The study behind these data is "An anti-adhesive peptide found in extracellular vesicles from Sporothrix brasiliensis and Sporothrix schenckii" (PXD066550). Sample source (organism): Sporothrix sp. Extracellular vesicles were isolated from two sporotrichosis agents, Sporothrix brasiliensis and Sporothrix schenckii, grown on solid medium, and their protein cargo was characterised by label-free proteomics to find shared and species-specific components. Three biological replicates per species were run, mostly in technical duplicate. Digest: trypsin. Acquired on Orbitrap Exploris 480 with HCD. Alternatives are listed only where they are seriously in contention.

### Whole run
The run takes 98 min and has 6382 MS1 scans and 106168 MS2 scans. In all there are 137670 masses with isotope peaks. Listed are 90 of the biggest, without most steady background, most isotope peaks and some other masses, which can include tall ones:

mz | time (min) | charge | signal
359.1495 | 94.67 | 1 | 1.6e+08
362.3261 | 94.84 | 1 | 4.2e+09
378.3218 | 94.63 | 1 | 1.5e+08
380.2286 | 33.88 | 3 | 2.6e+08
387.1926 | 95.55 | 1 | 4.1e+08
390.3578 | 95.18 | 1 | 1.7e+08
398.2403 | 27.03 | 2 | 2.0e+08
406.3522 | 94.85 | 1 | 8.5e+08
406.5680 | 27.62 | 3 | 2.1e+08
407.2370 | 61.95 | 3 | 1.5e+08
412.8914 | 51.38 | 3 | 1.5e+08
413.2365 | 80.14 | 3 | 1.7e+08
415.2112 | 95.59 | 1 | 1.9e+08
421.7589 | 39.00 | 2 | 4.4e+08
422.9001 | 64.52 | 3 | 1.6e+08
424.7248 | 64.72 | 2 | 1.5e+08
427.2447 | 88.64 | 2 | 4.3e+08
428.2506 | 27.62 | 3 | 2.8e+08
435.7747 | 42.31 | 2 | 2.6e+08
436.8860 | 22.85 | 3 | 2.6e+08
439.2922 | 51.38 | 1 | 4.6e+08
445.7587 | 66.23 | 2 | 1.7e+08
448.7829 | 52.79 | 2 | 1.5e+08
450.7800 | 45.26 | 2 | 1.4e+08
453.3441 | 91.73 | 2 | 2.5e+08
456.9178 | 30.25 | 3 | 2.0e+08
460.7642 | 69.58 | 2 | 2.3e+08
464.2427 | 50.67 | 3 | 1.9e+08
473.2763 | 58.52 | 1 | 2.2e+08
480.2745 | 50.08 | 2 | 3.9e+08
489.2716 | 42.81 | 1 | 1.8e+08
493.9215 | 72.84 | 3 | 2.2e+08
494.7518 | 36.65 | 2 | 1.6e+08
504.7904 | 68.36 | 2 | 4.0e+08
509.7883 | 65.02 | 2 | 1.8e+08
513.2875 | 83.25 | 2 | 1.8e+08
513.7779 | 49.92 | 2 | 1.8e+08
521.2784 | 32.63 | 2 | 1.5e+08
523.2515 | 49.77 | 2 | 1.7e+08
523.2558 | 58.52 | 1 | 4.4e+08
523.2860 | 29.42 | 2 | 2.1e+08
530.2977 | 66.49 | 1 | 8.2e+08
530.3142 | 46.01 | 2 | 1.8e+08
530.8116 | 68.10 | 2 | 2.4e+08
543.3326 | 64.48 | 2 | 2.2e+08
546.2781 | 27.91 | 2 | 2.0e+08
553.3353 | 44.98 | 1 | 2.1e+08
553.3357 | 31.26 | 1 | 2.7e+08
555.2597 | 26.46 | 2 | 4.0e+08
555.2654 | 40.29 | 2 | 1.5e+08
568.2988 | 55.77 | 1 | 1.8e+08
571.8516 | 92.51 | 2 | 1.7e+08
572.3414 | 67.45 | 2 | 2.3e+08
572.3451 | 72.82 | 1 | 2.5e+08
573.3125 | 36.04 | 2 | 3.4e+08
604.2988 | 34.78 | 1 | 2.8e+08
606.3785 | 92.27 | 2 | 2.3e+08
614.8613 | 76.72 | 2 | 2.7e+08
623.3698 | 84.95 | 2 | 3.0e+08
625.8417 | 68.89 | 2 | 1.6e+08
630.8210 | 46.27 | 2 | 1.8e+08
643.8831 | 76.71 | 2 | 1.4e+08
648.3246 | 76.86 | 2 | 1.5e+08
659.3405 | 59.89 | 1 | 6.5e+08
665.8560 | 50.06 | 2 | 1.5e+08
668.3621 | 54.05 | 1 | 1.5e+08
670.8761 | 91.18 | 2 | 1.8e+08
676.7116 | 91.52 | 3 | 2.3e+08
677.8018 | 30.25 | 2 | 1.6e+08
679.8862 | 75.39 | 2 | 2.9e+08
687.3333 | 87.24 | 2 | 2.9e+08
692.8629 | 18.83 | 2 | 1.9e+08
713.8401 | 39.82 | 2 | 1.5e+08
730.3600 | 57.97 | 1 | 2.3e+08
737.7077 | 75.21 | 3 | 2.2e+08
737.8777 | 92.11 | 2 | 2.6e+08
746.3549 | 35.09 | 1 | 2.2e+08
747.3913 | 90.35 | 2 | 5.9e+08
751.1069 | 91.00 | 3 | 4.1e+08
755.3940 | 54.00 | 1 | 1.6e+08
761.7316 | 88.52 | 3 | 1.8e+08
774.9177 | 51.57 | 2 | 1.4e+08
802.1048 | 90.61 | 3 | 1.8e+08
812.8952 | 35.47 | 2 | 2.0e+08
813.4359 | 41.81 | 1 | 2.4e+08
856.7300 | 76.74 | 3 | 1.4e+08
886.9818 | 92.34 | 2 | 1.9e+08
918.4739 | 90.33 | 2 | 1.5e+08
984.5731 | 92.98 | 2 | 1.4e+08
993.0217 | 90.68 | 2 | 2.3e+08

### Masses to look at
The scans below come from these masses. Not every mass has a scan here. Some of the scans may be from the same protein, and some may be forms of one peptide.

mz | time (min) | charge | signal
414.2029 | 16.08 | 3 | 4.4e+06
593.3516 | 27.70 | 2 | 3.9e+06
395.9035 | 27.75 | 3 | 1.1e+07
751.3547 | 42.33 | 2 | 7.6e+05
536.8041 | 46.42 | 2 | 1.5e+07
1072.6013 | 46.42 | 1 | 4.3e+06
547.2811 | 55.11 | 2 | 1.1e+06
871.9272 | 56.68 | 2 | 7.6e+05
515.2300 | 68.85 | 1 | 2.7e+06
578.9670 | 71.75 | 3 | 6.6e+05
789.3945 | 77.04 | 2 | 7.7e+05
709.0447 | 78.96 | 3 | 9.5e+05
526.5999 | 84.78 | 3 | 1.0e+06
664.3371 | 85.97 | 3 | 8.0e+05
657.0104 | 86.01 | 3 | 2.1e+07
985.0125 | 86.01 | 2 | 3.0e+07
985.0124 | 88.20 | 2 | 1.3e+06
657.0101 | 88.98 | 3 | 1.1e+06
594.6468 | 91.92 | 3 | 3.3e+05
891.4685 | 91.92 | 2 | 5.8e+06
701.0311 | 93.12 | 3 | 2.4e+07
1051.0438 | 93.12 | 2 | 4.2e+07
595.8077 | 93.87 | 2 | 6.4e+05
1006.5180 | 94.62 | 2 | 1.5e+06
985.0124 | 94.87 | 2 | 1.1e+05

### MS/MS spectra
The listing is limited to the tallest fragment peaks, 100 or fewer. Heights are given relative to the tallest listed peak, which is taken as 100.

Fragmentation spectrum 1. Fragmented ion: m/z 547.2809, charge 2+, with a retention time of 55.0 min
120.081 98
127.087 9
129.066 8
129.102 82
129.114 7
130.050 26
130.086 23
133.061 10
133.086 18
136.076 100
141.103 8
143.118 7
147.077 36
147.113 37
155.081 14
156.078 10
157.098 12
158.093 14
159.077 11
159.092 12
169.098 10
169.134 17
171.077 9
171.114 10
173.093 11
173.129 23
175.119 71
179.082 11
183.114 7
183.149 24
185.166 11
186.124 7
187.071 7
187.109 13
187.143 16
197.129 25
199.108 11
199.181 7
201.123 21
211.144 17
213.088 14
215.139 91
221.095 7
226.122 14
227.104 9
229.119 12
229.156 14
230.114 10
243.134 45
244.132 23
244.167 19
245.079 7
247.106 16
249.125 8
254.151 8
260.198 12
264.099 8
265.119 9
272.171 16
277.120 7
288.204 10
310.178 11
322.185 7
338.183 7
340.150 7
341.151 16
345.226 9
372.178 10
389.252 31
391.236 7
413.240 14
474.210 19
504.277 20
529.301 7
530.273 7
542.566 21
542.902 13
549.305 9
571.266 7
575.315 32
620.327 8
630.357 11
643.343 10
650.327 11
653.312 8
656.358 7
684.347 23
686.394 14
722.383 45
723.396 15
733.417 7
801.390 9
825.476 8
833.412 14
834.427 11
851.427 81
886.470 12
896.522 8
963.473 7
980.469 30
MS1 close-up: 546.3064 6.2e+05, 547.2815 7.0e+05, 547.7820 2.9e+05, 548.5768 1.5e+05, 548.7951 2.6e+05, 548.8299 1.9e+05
Peak annotations:
mz,ion
120.081,F immonium
129.114,R immonium
158.093,y(1)-NH3
175.119,y(1)
215.139,a(2)
243.134,b(2)
244.132,y(4)-NH3²⁺
288.204,y(2)
372.178,b(3)
389.252,y(3)
504.277,y(4)
575.315,y(5)
722.383,y(6)
833.412,y(7)-H2O
851.427,y(7)
980.469,y(8)
Top hit: LEEFADTLR
Estimated confidence: 99%
Protein: Small ribosomal subunit protein uS5 (RPS2, A0ABP0BII4, Sporothrix eucalyptigena)

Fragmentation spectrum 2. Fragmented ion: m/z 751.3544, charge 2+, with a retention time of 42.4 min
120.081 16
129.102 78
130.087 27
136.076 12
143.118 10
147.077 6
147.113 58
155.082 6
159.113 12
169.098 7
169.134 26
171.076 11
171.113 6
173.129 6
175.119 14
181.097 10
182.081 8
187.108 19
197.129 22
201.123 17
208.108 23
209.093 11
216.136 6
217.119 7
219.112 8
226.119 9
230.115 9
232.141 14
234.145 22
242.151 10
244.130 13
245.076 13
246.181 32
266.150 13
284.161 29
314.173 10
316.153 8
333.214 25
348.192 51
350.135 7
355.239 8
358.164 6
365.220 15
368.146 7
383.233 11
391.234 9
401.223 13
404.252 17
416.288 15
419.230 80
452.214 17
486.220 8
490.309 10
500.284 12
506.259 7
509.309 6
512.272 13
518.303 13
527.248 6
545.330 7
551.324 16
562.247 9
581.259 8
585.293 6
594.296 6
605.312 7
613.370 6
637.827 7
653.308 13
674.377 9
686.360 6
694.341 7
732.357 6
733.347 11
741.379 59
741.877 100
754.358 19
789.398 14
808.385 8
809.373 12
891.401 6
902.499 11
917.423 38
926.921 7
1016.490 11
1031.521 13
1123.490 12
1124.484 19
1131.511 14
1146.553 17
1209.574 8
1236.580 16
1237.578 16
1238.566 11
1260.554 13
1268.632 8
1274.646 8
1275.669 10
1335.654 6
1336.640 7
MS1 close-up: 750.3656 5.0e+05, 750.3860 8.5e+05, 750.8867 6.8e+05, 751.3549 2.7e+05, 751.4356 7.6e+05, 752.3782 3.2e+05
Peak annotations:
mz,ion
129.102,y(1)-H2O
130.087,y(1)-NH3
136.076,Y immonium
147.113,y(1)
242.151,b(3)
486.220,b(5)
585.293,b(6)
653.308,y(7)
754.358,y(8)
917.423,y(9)
1016.490,y(10)
1131.511,y(11)
1260.554,y(12)
Top hit: AGIEDVYTSSSGSTK
Estimated confidence: 90%
Protein: Small ribosomal subunit protein uS5 (RPS2, A0ABP0BII4, Sporothrix eucalyptigena)

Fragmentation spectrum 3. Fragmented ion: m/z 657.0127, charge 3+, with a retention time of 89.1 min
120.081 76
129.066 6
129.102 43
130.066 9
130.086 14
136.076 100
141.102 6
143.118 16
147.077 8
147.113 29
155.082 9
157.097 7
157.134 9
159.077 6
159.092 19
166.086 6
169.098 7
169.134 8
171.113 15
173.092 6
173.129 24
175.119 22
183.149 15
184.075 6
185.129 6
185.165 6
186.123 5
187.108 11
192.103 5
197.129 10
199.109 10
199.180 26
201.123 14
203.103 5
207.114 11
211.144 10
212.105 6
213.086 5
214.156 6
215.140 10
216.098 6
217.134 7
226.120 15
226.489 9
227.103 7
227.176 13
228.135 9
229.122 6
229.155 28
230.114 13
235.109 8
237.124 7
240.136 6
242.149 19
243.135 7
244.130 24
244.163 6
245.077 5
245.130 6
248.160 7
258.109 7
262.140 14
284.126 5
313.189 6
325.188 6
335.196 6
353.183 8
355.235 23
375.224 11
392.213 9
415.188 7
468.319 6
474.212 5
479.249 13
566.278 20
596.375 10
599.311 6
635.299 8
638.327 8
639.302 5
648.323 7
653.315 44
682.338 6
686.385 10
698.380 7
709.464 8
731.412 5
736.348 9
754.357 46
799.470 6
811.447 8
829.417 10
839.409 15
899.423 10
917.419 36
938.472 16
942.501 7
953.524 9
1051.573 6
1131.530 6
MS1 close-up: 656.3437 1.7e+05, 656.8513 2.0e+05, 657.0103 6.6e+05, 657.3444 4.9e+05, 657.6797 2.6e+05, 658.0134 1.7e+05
Against scan 2, this peptide measures about 467.32 Da heavier. Recurring here: scan 2's y(1), y(7), y(8), y(9) and y(11). Shifted by that mass: scan 2's b(3) to 709.464 (b(7) here), b(5) to 953.524 (b(9) here).
Peak annotations:
mz,ion
129.102,y(1)-H2O
130.086,y(1)-NH3
136.076,Y immonium
147.113,y(1)
159.092,y(3)-H2O²⁺
199.180,a(2)
227.176,b(2)
242.149,LAG internal
248.160,y(2)
313.189,QLA internal
335.196,y(3)
355.235,b(3)
392.213,y(4)
468.319,b(4)
479.249,y(5)
566.278,y(6)
596.375,b(6)
635.299,y(7)-H2O
653.315,y(7)
709.464,b(7)
736.348,y(8)-H2O
754.357,y(8)
899.423,y(9)-H2O
917.419,y(9)
953.524,b(9)
1131.530,y(11)
Top hit: LLQLAGIEDVYTSSSGSTK
Estimated confidence: 99%
Protein: Small ribosomal subunit protein uS5 (RPS2, A0ABP0BII4, Sporothrix eucalyptigena)

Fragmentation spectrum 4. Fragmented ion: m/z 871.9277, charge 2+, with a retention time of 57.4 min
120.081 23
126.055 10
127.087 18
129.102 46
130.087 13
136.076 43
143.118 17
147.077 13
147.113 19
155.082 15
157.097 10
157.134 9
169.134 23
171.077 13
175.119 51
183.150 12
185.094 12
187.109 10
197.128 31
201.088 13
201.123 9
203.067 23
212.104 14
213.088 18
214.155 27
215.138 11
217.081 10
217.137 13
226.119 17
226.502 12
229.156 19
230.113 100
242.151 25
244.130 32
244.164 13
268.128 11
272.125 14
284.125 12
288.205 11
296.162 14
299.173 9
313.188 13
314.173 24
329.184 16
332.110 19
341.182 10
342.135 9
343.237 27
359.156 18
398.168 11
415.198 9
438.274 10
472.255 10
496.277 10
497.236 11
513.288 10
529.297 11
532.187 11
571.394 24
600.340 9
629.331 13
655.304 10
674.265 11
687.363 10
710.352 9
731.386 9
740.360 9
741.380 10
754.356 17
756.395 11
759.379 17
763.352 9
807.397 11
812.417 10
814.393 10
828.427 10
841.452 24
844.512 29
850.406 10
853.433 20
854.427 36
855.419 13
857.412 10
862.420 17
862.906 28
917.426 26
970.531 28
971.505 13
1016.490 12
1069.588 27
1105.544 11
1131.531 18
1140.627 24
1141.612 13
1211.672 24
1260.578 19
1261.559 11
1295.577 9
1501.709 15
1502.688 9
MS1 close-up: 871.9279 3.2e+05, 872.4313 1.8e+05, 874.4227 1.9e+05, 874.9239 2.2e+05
Relative to scan 3, the neutral mass is about 226.18 Da lighter. Shared peaks include scan 3's y(1), y(8), y(9) and y(11). Moved by the same mass: scan 3's b(4) to 242.151 (b(2) here).
Peak annotations:
mz,ion
129.102,y(1)-H2O
130.087,y(1)-NH3
136.076,Y immonium
147.113,y(1)
214.155,a(2)
242.151,b(2)
296.162,b(3)-NH3
313.188,b(3)
754.356,y(8)
917.426,y(9)
1016.490,y(10)
1131.531,y(11)
1260.578,y(12)
1501.709,y(15)
Top hit: QLAGIEDVYTSSSGSTK
Estimated confidence: 95%
Protein: Small ribosomal subunit protein uS5 (RPS2, A0ABP0BII4, Sporothrix eucalyptigena)

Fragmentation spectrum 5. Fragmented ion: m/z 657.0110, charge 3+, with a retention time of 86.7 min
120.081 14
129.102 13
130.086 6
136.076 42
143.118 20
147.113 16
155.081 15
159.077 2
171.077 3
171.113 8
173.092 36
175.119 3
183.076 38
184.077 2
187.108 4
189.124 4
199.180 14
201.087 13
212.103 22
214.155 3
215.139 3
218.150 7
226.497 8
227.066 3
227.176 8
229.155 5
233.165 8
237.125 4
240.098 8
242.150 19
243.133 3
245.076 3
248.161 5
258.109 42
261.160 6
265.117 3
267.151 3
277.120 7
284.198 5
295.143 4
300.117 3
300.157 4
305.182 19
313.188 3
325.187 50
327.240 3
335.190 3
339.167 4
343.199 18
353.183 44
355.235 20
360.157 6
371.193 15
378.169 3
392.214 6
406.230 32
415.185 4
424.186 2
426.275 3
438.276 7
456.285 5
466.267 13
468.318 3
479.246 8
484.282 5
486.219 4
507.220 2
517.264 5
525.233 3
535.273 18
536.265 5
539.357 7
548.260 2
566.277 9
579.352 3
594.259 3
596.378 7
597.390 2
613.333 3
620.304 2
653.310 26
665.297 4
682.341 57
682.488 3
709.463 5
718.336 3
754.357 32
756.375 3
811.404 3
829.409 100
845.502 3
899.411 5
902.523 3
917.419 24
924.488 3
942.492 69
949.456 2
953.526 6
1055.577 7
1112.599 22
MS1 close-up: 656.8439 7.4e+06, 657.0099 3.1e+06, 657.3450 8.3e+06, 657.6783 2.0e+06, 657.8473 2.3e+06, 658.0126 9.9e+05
Same precursor as scan 3, but 2 min earlier. Shared peaks include scan 3's y(2), y(3), y(4), y(5), y(6), y(7), y(8) and y(9).
Peak annotations:
mz,ion
129.102,y(1)-H2O
130.086,y(1)-NH3
136.076,Y immonium
147.113,y(1)
199.180,a(2)
227.176,b(2)
242.150,LAG internal
248.161,y(2)
300.157,GIE internal
313.188,QLA internal
327.240,a(3)
335.190,y(3)
355.235,b(3)
378.169,DVY internal
392.214,y(4)
415.185,GIED internal
468.318,b(4)
479.246,y(5)
539.357,b(5)
548.260,y(6)-H2O
566.277,y(6)
579.352,b(6)-NH3
596.378,b(6)
653.310,y(7)
709.463,b(7)
754.357,y(8)
899.411,y(9)-H2O
917.419,y(9)
953.526,b(9)
Top hit: LLQLAGIEDVYTSSSGSTK
Estimated confidence: 99%
Protein: Small ribosomal subunit protein uS5 (RPS2, A0ABP0BII4, Sporothrix eucalyptigena)
Another precursor seems to contribute: EAGLLFFETSAK, charge 2, m/z 656.84; its peaks: b(2) 201.087, y(2) 218.150, b(3) 258.109, y(3) 305.182, b(4) 371.193, y(4) 406.230, y(5) 535.273, y(6) 682.341, y(7) 829.409, y(8) 942.492, y(9) 1055.577, y(10) 1112.599

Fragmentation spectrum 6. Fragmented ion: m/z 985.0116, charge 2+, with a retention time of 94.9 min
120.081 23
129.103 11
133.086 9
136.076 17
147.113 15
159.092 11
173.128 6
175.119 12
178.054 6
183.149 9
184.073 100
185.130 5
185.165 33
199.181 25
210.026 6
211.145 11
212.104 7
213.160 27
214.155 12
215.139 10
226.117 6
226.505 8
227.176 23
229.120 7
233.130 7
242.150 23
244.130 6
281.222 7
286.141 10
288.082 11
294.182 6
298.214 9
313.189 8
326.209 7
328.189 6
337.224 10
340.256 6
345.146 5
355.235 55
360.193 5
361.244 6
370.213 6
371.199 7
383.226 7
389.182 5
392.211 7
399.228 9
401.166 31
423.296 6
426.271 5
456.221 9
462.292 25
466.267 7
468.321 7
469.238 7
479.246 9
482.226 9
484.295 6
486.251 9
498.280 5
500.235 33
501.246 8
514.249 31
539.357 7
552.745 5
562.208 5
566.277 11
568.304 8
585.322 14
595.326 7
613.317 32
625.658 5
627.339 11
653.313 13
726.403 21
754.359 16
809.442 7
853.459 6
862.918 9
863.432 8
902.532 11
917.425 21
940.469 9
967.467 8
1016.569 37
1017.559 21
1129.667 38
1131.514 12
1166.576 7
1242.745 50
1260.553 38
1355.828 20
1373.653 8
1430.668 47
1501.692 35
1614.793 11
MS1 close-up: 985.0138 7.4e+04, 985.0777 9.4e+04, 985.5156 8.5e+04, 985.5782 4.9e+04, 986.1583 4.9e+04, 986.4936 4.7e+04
The same neutral mass as scan 5, at another charge, but 8 min later. Shared peaks include scan 5's b(5), y(1), y(4), y(5), y(6), y(7), y(8) and y(9).
Peak annotations:
mz,ion
129.103,y(1)-H2O
136.076,Y immonium
147.113,y(1)
199.181,a(2)
227.176,b(2)
242.150,LAG internal
313.189,QLA internal
337.224,b(3)-H2O
355.235,b(3)
392.211,y(4)
426.271,LQLA internal
468.321,b(4)
479.246,y(5)
500.235,y(10)-NH3²⁺
539.357,b(5)
566.277,y(6)
653.313,y(7)
754.359,y(8)
862.918,y(17)-H2O²⁺
917.425,y(9)
1131.514,y(11)
1260.553,y(12)
1373.653,y(13)
1430.668,y(14)
1501.692,y(15)
1614.793,y(16)
Top hit: LLQLAGIEDVYTSSSGSTK
Estimated confidence: 99%
Protein: Small ribosomal subunit protein uS5 (RPS2, A0ABP0BII4, Sporothrix eucalyptigena)

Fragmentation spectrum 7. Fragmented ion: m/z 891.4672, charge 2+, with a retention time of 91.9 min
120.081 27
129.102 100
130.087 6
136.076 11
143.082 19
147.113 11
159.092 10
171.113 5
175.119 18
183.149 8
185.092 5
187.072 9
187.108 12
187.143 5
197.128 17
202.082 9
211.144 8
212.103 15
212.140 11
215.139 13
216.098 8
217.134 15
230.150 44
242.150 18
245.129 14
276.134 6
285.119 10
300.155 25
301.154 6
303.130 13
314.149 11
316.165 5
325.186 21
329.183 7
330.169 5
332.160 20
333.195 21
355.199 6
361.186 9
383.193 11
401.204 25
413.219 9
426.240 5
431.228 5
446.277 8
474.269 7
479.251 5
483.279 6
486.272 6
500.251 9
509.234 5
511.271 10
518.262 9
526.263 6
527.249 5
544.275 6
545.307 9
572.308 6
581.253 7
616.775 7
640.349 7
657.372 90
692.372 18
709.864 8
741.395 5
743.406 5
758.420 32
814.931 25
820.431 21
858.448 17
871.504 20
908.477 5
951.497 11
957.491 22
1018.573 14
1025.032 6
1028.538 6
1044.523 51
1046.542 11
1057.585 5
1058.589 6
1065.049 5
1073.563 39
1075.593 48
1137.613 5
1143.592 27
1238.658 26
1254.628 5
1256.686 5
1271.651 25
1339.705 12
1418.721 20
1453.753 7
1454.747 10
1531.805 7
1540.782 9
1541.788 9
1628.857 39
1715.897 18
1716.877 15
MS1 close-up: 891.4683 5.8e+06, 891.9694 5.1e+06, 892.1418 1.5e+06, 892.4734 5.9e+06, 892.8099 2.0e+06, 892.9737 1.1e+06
Peak annotations:
mz,ion
120.081,F immonium
129.102,y(1)-H2O
130.087,y(1)-NH3
136.076,Y immonium
143.082,b(2)
147.113,y(1)
159.092,W immonium
242.150,b(3)
285.119,SNT-H2O internal
303.130,SNT internal
316.165,y(2)-NH3
325.186,PNL internal
329.183,b(4)
333.195,y(2)
446.277,y(3)
526.263,b(6)-H2O
527.249,b(6)-NH3
544.275,b(6)
640.349,y(5)-NH3
657.372,y(5)
741.395,y(6)-NH3
758.420,y(6)
820.431,y(14)²⁺
871.504,y(7)
1018.573,y(8)
1057.585,y(9)-H2O
1058.589,y(9)-H2O M+1
1075.593,y(9)
1238.658,y(10)
1339.705,y(11)
1453.753,y(12)
1454.747,y(12) M+1
1540.782,y(13)
1541.788,y(13) M+1
Top hit: AAVSNTYGFLTPNLWK
Estimated confidence: 99%
Protein: Small ribosomal subunit protein uS5 (RPS2, A0ABP0BII4, Sporothrix eucalyptigena)

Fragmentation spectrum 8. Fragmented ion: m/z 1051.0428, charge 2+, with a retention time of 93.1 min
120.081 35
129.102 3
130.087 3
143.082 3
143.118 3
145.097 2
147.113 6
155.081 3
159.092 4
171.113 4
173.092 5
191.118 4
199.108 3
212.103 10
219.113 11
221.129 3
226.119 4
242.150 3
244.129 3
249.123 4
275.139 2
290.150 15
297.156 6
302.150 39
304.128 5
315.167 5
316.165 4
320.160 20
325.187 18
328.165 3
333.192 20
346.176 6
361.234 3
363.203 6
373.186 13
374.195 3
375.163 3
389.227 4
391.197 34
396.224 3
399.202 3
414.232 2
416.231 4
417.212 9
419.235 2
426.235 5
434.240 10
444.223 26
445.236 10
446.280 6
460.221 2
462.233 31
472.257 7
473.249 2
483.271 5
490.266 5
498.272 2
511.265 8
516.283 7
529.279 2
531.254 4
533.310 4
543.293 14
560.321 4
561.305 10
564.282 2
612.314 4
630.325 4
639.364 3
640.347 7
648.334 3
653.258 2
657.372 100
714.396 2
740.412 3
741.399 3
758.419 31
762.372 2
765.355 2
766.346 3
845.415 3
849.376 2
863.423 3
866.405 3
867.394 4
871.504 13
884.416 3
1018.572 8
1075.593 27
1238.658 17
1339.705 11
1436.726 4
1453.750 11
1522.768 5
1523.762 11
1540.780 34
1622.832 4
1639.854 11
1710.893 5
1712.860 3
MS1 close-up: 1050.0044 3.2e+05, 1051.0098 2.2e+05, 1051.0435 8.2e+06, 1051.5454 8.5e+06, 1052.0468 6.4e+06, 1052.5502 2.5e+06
Against scan 7, the neutral mass is about 319.15 Da heavier. Shared peaks include scan 7's y(6), y(7), y(8), y(9), y(10), y(11), y(12) and y(13). Shifted by that mass: scan 7's b(2) to 462.233 (b(5) here), b(3) to 561.305 (b(6) here), b(4) to 648.334 (b(7) here), b(6) to 863.423 (b(9) here).
Peak annotations:
mz,ion
120.081,F immonium
129.102,y(1)-H2O
130.087,y(1)-NH3
143.082,AA internal
143.118,AV-CO internal
145.097,a(2)
147.113,y(1)
155.081,b(2)-H2O
159.092,W immonium
171.113,AV internal
173.092,b(2)
191.118,FA-CO internal
199.108,TP internal
212.103,PN internal
219.113,FA internal
221.129,TF-CO internal
242.150,AAV internal
249.123,TF internal
290.150,FAA internal
302.150,b(3)-H2O
316.165,y(2)-NH3
320.160,b(3)
325.187,PNL internal
333.192,y(2)
363.203,a(4)
373.186,b(4)-H2O
391.197,b(4)
426.235,LTPN internal
434.240,a(5)
444.223,b(5)-H2O
446.280,y(3)
462.233,b(5)
511.265,PNLW internal
533.310,a(6)
543.293,b(6)-H2O
560.321,y(4)
561.305,b(6)
630.325,b(7)-H2O
640.347,y(5)-NH3
648.334,b(7)
657.372,y(5)
740.412,y(6)-H2O
741.399,y(6)-NH3
758.419,y(6)
762.372,b(8)
845.415,b(9)-H2O
863.423,b(9)
871.504,y(7)
1018.572,y(8)
1075.593,y(9)
1238.658,y(10)
1339.705,y(11)
1436.726,y(12)-NH3
1453.750,y(12)
1522.768,y(13)-H2O
1523.762,b(15)-H2O
1540.780,y(13)
1622.832,y(14)-NH3
1639.854,y(14)
1710.893,y(15)
Top hit: ATFAAVSNTYGFLTPNLWK
Estimated confidence: 99%
Protein: Small ribosomal subunit protein uS5 (RPS2, A0ABP0BII4, Sporothrix eucalyptigena)

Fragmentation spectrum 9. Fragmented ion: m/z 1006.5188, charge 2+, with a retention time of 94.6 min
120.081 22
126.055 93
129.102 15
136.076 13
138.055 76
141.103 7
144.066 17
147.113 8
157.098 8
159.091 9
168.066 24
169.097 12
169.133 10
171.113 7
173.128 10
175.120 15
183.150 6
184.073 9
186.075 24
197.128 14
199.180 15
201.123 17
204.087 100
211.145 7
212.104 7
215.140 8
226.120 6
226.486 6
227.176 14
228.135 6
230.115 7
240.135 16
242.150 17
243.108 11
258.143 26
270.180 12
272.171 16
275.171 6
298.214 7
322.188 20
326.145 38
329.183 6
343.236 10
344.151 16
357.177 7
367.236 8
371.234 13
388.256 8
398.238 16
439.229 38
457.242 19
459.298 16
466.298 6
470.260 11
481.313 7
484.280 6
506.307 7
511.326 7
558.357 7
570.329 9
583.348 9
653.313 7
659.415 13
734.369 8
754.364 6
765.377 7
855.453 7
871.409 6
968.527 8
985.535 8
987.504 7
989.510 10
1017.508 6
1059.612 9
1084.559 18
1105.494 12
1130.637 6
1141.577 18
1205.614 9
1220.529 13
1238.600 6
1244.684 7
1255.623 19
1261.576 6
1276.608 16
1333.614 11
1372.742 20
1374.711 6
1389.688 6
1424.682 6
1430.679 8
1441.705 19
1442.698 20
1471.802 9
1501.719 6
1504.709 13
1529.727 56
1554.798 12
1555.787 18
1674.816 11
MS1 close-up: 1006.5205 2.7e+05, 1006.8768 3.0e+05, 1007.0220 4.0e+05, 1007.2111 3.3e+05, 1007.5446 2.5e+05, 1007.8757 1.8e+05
Peak annotations:
mz,ion
129.102,a(1)
136.076,Y immonium
147.113,y(1)
157.098,b(1)
270.180,b(2)
398.238,b(3)
511.326,b(4)
653.313,y(7)
754.364,y(8)
1430.679,y(14)
1501.719,y(15)
Top hit: [+43.0058]-LLQLAGIEDVYTSSSGSTK
Estimated confidence: 40%
Runners-up: something else [60%]
Protein: Small ribosomal subunit protein uS5 (RPS2, A0ABP0BII4, Sporothrix eucalyptigena), if the peptide is right

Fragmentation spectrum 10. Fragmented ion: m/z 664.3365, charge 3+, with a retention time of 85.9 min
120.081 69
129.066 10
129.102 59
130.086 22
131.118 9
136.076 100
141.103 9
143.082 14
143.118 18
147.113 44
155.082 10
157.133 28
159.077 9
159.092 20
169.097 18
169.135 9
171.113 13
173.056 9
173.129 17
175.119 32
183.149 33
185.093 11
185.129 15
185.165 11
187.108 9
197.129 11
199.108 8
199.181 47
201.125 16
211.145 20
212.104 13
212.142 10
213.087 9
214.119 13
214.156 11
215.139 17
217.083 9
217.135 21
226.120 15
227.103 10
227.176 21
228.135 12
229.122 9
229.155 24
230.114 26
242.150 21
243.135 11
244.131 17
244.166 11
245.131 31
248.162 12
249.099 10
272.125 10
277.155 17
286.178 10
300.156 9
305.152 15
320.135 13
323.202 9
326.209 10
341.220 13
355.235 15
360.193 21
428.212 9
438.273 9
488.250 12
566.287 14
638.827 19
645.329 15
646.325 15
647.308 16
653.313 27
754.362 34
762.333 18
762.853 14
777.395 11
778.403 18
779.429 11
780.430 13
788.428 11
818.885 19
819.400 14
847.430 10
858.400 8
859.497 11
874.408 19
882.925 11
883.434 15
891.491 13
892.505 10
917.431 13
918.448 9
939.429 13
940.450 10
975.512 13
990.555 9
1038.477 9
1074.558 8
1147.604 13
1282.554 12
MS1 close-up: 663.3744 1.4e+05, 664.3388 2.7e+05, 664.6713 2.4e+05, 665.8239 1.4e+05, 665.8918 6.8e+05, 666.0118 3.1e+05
Compared with scan 3, this peptide measures about 21.97 Da heavier. Recurring here: scan 3's b(2), b(3), y(1), y(2), y(6), y(7), y(8) and y(9). Moved by the same mass: scan 3's b(9) to 975.512.
Peak annotations:
mz,ion
129.102,y(1)-H2O
130.086,y(1)-NH3
136.076,Y immonium
147.113,y(1)
159.092,y(3)-H2O²⁺
199.181,a(2)
227.176,b(2)
242.150,LAG internal
248.162,y(2)
355.235,b(3)
566.287,y(6)
653.313,y(7)
754.362,y(8)
762.333,y(15)²⁺
818.885,y(16)²⁺
874.408,y(17)-NH3²⁺
882.925,y(17)²⁺
883.434,y(17)²⁺ M+1
917.431,y(9)
975.512,b(9)
1282.554,y(12)
Top hit: LLQLAGIEDVYTSSSGSTK and a sodium ion in place of a proton (+21.982 Da), position not fixed by the fragments
Estimated confidence: 90%
Protein: Small ribosomal subunit protein uS5 (RPS2, A0ABP0BII4, Sporothrix eucalyptigena)

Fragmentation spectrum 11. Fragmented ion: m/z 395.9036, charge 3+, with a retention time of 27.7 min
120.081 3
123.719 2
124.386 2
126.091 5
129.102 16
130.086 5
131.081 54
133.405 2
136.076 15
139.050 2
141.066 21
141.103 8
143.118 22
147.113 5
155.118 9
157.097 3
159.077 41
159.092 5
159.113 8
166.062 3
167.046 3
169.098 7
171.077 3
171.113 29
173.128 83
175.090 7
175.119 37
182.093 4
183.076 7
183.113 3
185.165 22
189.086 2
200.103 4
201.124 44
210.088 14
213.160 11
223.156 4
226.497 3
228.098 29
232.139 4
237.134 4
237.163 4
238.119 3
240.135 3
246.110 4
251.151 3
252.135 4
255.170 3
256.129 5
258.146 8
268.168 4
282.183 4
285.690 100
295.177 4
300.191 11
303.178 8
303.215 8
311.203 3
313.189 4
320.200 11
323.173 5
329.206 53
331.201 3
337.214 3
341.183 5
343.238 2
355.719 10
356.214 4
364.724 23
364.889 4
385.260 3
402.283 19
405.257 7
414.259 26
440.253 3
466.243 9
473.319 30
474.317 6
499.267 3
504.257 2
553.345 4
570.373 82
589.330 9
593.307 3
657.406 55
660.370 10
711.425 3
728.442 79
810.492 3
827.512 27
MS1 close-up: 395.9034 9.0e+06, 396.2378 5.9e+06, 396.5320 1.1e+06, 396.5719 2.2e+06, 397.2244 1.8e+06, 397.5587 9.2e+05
Peak annotations:
mz,ion
131.081,a(2)
141.066,b(2)-H2O
141.103,PA-CO internal
143.118,VA-CO internal
159.077,b(2)
169.098,PA internal
171.077,TS-H2O internal
171.113,VA internal
173.128,SL-CO internal
175.119,y(1)
183.113,SL-H2O internal
185.165,LV-CO internal
189.086,TS internal
201.124,SL internal
213.160,LV internal
228.098,b(3)-H2O
237.163,y(4)²⁺
238.119,ASP-H2O internal
240.135,VAS-H2O internal
246.110,b(3)
256.129,ASP internal
258.146,VAS internal
268.168,PAV internal
282.183,SLV-H2O internal
285.690,y(5)²⁺
300.191,SLV internal
303.215,y(2)
320.200,y(6)-H2O²⁺
329.206,y(6)²⁺
341.183,b(4)-H2O
355.719,y(7)-H2O²⁺
356.214,y(7)-NH3²⁺
364.724,y(7)²⁺
385.260,y(3)-NH3
402.283,y(3)
405.257,y(8)-H2O²⁺
414.259,y(8)²⁺
440.253,b(5)-H2O
473.319,y(4)
553.345,y(5)-NH3
570.373,y(5)
657.406,y(6)
728.442,y(7)
810.492,y(8)-NH3
827.512,y(8)
Top hit: GTSLVASPAVKR
Estimated confidence: 99%
Protein: Small ribosomal subunit protein uS5 (RPS2, A0ABP0BII4, Sporothrix eucalyptigena)

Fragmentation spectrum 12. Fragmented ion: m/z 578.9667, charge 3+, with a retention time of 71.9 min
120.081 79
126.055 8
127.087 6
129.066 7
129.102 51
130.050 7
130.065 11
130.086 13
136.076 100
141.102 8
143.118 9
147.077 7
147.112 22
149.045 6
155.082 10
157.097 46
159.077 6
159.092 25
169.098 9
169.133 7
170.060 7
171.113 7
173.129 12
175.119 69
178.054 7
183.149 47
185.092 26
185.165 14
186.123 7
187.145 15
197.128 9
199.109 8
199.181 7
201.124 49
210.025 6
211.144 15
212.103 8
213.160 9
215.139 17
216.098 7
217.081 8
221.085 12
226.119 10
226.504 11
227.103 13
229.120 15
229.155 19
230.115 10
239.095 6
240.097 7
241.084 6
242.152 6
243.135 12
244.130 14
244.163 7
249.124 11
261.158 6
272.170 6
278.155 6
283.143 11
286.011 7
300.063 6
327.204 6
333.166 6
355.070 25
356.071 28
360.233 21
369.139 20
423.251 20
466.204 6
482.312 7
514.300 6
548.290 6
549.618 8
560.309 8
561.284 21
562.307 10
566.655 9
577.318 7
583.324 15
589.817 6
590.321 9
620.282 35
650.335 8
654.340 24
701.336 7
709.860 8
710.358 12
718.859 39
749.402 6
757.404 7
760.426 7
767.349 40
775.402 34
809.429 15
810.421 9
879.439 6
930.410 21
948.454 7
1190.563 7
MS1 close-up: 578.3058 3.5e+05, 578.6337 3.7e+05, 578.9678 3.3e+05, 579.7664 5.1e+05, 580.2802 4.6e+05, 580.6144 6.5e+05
Peak annotations:
mz,ion
120.081,F immonium
157.097,a(2)
175.119,y(1)
185.092,b(2)
360.233,y(3)
423.251,y(7)²⁺
549.618,y(14)³⁺
589.817,y(10)²⁺
590.321,y(10)²⁺ M+1
654.340,y(11)²⁺
709.860,y(12)-H2O²⁺
710.358,y(12)-H2O²⁺ M+1
718.859,y(12)²⁺
775.402,y(13)²⁺
Top hit: SPLEEFADTLRDGKR at M+1
Estimated confidence: 99%
Protein: Small ribosomal subunit protein uS5 (RPS2, A0ABP0BII4, Sporothrix eucalyptigena)

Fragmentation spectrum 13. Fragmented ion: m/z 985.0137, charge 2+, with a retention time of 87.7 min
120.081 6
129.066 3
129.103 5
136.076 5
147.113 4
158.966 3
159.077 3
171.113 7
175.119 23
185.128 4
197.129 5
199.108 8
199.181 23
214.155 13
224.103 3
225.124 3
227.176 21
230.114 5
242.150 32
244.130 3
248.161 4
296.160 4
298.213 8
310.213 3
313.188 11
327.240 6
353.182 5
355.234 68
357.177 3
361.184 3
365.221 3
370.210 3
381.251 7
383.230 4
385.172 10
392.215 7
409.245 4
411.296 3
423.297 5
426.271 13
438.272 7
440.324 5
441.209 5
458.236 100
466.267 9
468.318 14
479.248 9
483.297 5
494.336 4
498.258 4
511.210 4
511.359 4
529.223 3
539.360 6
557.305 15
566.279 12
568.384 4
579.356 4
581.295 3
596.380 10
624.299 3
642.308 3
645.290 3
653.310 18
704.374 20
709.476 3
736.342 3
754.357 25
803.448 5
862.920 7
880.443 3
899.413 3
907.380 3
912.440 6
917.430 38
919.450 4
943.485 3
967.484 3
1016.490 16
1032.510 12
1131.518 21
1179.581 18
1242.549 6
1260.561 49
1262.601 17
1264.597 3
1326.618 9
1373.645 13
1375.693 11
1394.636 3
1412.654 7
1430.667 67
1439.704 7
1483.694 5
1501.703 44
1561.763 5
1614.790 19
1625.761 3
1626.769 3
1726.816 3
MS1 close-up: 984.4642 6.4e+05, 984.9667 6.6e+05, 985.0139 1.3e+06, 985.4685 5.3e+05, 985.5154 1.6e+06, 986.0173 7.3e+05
The same neutral mass as scan 5, in a different charge state. The peaks in common include scan 5's y(1), y(2), y(4), y(5), y(6), y(7), y(8) and y(9).
Peak annotations:
mz,ion
129.066,AG internal
129.103,y(1)-H2O
136.076,Y immonium
147.113,y(1)
171.113,GI internal
185.128,LA internal
199.181,a(2)
214.155,LQ-CO internal
227.176,b(2)
242.150,LQ internal
248.161,y(2)
313.188,QLA internal
327.240,a(3)
355.234,b(3)
370.210,QLAG internal
392.215,y(4)
426.271,LQLA internal
440.324,a(4)
468.318,b(4)
479.248,y(5)
511.359,a(5)
539.360,b(5)
566.279,y(6)
568.384,a(6)
579.356,b(6)-NH3
596.380,b(6)
653.310,y(7)
736.342,y(8)-H2O
754.357,y(8)
862.920,y(17)-H2O²⁺
899.413,y(9)-H2O
917.430,y(9)
1016.490,y(10)
1131.518,y(11)
1242.549,y(12)-H2O
1260.561,y(12)
1373.645,y(13)
1412.654,y(14)-H2O
1430.667,y(14)
1483.694,y(15)-H2O
1501.703,y(15)
1614.790,y(16)
Top hit: LLQLAGIEDVYTSSSGSTK
Estimated confidence: 99%
Protein: Small ribosomal subunit protein uS5 (RPS2, A0ABP0BII4, Sporothrix eucalyptigena)

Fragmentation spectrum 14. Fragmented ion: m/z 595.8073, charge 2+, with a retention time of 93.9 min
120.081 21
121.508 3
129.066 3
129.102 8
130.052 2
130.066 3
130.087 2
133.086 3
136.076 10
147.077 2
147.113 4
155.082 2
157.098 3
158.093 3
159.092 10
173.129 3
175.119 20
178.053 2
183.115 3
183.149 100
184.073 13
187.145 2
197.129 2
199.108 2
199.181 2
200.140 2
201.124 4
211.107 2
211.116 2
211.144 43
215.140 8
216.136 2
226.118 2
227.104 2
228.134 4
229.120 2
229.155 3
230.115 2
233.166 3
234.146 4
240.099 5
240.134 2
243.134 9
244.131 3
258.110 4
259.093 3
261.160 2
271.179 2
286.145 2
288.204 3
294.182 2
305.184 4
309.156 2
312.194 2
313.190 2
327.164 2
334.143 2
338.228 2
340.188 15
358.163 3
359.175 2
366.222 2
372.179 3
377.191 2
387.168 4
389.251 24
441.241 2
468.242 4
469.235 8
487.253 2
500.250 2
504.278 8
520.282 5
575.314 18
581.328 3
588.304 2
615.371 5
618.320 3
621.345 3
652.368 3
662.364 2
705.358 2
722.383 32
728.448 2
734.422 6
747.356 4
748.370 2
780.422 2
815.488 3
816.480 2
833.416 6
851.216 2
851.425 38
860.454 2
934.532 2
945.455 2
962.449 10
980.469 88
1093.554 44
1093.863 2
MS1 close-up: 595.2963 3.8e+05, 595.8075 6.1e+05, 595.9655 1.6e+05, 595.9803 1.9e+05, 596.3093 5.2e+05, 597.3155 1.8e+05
Compared with scan 1, the neutral mass is about 97.05 Da heavier. The peaks in common include that scan's y(1), y(2), y(3), y(4), y(5), y(6), y(7) and y(8). Shifted by that mass: that scan's b(2) to 340.188 (b(3) here).
Peak annotations:
mz,ion
120.081,F immonium
158.093,y(1)-NH3
175.119,y(1)
183.149,a(2)
187.145,TL-CO internal
197.129,TL-H2O internal
211.144,b(2)
215.140,TL internal
243.134,LE internal
259.093,EE internal
271.179,y(2)-NH3
288.204,y(2)
312.194,a(3)
340.188,b(3)
372.179,LEE internal
389.251,y(3)
487.253,y(4)-NH3
504.278,y(4)
575.314,y(5)
705.358,y(6)-NH3
722.383,y(6)
833.416,y(7)-H2O
851.425,y(7)
980.469,y(8)
1093.554,y(9)
Top hit: PLEEFADTLR
Estimated confidence: 99%
Protein: Small ribosomal subunit protein uS5 (RPS2, A0ABP0BII4, Sporothrix eucalyptigena)

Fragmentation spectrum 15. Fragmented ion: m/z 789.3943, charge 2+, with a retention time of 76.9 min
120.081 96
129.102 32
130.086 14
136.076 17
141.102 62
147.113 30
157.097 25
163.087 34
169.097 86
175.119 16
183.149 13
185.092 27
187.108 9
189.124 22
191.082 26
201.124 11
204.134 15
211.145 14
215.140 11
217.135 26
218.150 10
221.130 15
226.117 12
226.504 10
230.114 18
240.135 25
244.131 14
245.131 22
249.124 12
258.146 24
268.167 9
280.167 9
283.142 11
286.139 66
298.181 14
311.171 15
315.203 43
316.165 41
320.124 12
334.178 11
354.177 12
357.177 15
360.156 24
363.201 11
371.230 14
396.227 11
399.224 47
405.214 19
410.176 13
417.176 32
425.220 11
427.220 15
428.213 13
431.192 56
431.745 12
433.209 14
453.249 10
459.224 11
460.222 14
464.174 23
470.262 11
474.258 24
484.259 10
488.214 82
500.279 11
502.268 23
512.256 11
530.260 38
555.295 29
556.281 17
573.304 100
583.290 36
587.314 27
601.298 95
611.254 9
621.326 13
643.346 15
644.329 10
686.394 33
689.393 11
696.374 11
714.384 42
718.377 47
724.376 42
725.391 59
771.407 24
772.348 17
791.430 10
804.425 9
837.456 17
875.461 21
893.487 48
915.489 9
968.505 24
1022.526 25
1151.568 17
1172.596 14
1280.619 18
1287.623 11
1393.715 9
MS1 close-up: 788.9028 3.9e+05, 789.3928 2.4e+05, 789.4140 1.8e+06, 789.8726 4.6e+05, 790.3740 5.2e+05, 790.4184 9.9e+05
Peak annotations:
mz,ion
120.081,F immonium
129.102,y(1)-H2O
130.086,y(1)-NH3
147.113,y(1)
157.097,a(2)
185.092,b(2)
187.108,y(2)-NH3
204.134,y(2)
280.167,b(3)-H2O
298.181,b(3)
399.224,a(4)
427.220,b(4)
689.393,y(6)
804.425,y(7)
875.461,y(8)
1022.526,y(9)
1151.568,y(10)
1280.619,y(11)
1393.715,y(12)
Top hit: SPLEEFADTLRDGK
Estimated confidence: 90%
Protein: Small ribosomal subunit protein uS5 (RPS2, A0ABP0BII4, Sporothrix eucalyptigena)

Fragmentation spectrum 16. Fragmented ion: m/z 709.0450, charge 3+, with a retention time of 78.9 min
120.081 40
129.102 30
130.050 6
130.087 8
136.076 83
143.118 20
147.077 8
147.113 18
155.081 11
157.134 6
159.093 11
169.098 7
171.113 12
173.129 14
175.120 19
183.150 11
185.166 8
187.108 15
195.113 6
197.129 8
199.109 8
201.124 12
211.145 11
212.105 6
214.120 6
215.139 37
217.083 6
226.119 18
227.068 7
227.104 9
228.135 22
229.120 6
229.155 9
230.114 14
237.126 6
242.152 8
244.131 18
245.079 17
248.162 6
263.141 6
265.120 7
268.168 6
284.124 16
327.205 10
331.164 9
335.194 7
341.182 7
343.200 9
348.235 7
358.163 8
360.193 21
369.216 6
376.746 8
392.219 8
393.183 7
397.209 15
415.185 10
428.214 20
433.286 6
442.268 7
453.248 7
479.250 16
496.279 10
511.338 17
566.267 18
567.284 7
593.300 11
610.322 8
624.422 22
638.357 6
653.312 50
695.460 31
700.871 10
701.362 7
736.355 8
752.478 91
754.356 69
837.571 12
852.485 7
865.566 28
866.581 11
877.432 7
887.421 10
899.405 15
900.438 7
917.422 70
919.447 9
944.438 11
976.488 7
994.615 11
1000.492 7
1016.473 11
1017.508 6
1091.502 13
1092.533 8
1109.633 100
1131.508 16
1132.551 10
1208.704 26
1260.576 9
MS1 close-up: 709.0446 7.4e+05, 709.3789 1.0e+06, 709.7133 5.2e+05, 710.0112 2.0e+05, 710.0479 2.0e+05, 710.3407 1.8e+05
Against scan 3, this peptide measures about 156.10 Da heavier. Shared peaks include that scan's y(2), y(3), y(4), y(5), y(7), y(8), y(9) and y(11). Shifted by that mass: scan 3's b(3) to 511.338 (b(4) here), b(4) to 624.422 (b(5) here), b(6) to 752.478 (b(7) here), b(7) to 865.566 (b(8) here), b(9) to 1109.633 (b(10) here).
Peak annotations:
mz,ion
129.102,y(1)-H2O
130.087,y(1)-NH3
136.076,Y immonium
143.118,GI-CO internal
147.113,y(1)
159.093,y(3)-H2O²⁺
171.113,GI internal
217.083,ED-CO internal
227.068,ED-H2O internal
237.126,YT-CO internal
242.152,LQ internal
245.079,ED internal
248.162,y(2)
263.141,VY internal
265.120,YT internal
335.194,y(3)
348.235,b(6)²⁺
358.163,IED internal
376.746,b(7)²⁺
392.219,y(4)
415.185,GIED internal
433.286,b(8)²⁺
479.250,y(5)
511.338,b(4)
624.422,b(5)
653.312,y(7)
695.460,b(6)
736.355,y(8)-H2O
752.478,b(7)
754.356,y(8)
837.571,a(8)
865.566,b(8)
899.405,y(9)-H2O
917.422,y(9)
919.447,y(18)-H2O²⁺
976.488,y(19)-NH3²⁺
994.615,b(9)
1109.633,b(10)
1131.508,y(11)
1208.704,b(11)
1260.576,y(12)
Top hit: RLLQLAGIEDVYTSSSGSTK
Estimated confidence: 99%
Protein: Small ribosomal subunit protein uS5 (RPS2, A0ABP0BII4, Sporothrix eucalyptigena)

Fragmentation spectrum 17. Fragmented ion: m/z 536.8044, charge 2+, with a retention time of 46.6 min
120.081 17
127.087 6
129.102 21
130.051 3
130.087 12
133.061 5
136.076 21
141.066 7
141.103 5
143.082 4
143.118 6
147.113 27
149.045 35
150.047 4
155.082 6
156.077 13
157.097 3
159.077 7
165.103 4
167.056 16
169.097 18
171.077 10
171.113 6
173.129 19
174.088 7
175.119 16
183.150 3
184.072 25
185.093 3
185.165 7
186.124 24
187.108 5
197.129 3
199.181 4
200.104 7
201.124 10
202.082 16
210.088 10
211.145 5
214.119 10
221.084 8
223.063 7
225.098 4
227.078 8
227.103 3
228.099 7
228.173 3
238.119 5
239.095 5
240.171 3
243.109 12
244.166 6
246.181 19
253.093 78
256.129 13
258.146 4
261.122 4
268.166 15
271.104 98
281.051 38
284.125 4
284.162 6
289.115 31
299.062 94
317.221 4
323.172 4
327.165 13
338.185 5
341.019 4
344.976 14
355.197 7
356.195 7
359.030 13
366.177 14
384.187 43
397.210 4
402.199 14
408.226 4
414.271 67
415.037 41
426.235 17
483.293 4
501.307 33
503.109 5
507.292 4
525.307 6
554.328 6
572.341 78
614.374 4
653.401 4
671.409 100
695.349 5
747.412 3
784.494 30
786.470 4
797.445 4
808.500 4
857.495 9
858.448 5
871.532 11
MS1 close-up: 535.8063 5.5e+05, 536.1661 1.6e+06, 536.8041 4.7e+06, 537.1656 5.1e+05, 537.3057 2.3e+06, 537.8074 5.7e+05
Peak annotations:
mz,ion
129.102,y(1)-H2O
130.087,y(1)-NH3
141.066,AS-H2O internal
141.103,PA-CO internal
143.118,VA-CO internal
147.113,y(1)
157.097,SP-CO internal
159.077,AS internal
169.097,PA internal
171.113,VA internal
173.129,SL-CO internal
174.088,a(2)
184.072,b(2)-H2O
185.093,SP internal
201.124,SL internal
202.082,b(2)
228.173,y(2)-H2O
238.119,ASP-H2O internal
246.181,y(2)
256.129,ASP internal
258.146,VAS internal
261.122,a(3)
268.166,PAV internal
271.104,b(3)-H2O
289.115,b(3)
317.221,y(3)
327.165,ASPA internal
355.197,VASP internal
384.187,b(4)-H2O
402.199,b(4)
414.271,y(4)
483.293,y(5)-H2O
501.307,y(5)
554.328,y(6)-H2O
572.341,y(6)
653.401,y(7)-H2O
671.409,y(7)
784.494,y(8)
871.532,y(9)
Top hit: [+43.0058]-GTSLVASPAVK
Estimated confidence: 90%
Protein: Small ribosomal subunit protein uS5 (RPS2, A0ABP0BII4, Sporothrix eucalyptigena)

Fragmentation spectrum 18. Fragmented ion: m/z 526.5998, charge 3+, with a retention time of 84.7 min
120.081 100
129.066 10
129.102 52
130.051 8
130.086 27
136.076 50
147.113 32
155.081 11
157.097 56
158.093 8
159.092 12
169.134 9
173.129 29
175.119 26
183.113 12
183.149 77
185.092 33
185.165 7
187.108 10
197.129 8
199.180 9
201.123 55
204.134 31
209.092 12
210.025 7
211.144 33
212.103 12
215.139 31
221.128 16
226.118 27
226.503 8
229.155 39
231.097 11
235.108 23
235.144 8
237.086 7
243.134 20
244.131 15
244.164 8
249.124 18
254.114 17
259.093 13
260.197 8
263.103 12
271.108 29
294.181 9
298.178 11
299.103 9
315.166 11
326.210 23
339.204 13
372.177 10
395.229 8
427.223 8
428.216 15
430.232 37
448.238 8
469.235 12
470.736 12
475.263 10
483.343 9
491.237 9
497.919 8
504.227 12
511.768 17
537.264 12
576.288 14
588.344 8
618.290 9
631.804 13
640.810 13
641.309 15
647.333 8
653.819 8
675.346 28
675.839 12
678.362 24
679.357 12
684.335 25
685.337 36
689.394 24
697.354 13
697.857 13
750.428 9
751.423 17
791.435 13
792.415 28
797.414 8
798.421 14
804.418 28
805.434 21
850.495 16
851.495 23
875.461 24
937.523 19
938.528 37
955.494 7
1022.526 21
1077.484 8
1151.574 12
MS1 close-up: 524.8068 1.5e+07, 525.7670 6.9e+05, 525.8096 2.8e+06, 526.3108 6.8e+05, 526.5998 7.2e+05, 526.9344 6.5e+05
The same neutral mass as scan 15, at another charge, but 8 min later. The peaks in common include scan 15's b(4), y(1), y(2), y(6), y(7), y(8), y(9) and y(10).
Peak annotations:
mz,ion
120.081,F immonium
129.102,y(1)-H2O
130.086,y(1)-NH3
147.113,y(1)
157.097,a(2)
185.092,b(2)
187.108,y(2)-NH3
204.134,y(2)
298.178,b(3)
372.177,LEE internal
427.223,b(4)
475.263,y(4)
511.768,y(9)²⁺
576.288,y(10)²⁺
588.344,y(5)
631.804,y(11)-H2O²⁺
640.810,y(11)²⁺
641.309,y(11)²⁺ M+1
689.394,y(6)
697.354,y(12)²⁺
697.857,y(12)²⁺ M+1
804.418,y(7)
875.461,y(8)
1022.526,y(9)
1151.574,y(10)
Top hit: SPLEEFADTLRDGK
Estimated confidence: 99%
Protein: Small ribosomal subunit protein uS5 (RPS2, A0ABP0BII4, Sporothrix eucalyptigena)

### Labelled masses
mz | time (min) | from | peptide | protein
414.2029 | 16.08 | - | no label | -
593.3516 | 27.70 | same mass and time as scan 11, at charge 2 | GTSLVASPAVKR | RPS2
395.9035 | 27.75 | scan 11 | GTSLVASPAVKR | RPS2
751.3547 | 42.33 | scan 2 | AGIEDVYTSSSGSTK | RPS2
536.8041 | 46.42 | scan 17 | [+43.0058]-GTSLVASPAVK | RPS2
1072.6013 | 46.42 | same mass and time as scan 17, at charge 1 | [+43.0058]-GTSLVASPAVK | RPS2
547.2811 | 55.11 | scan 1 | LEEFADTLR | RPS2
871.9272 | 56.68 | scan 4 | QLAGIEDVYTSSSGSTK | RPS2
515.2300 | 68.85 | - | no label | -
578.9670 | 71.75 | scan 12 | SPLEEFADTLRDGKR at M+1 | RPS2
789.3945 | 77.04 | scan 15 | SPLEEFADTLRDGK | RPS2
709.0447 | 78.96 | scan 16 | RLLQLAGIEDVYTSSSGSTK | RPS2
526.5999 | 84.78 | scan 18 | SPLEEFADTLRDGK | RPS2
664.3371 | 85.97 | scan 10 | LLQLAGIEDVYTSSSGSTK, carrying a sodium ion in place of a proton (+21.982 Da) at an undetermined site | RPS2
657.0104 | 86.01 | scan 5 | LLQLAGIEDVYTSSSGSTK | RPS2
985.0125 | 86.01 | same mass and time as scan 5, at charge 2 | LLQLAGIEDVYTSSSGSTK | RPS2
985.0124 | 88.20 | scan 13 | LLQLAGIEDVYTSSSGSTK | RPS2
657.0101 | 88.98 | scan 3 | LLQLAGIEDVYTSSSGSTK | RPS2
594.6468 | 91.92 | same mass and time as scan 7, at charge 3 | AAVSNTYGFLTPNLWK | RPS2
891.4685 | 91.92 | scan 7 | AAVSNTYGFLTPNLWK | RPS2
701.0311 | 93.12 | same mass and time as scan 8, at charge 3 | ATFAAVSNTYGFLTPNLWK | RPS2
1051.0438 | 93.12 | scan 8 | ATFAAVSNTYGFLTPNLWK | RPS2
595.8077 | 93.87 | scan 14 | PLEEFADTLR | RPS2
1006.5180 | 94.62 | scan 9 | [+43.0058]-LLQLAGIEDVYTSSSGSTK (only a guess) | RPS2, if the peptide is right
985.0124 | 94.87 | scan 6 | LLQLAGIEDVYTSSSGSTK | RPS2

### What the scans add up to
- Scans 1, 2, 3, 4, 5, 6, 7, 8, 10, 11, 12, 13, 14, 15, 16, 17 and 18: 12 peptides of Small ribosomal subunit protein uS5 (RPS2, A0ABP0BII4, Sporothrix eucalyptigena). These scans cover residues 187-217, 225-243 and 250-264 of its 265 residues. Scan 9 may belong here too.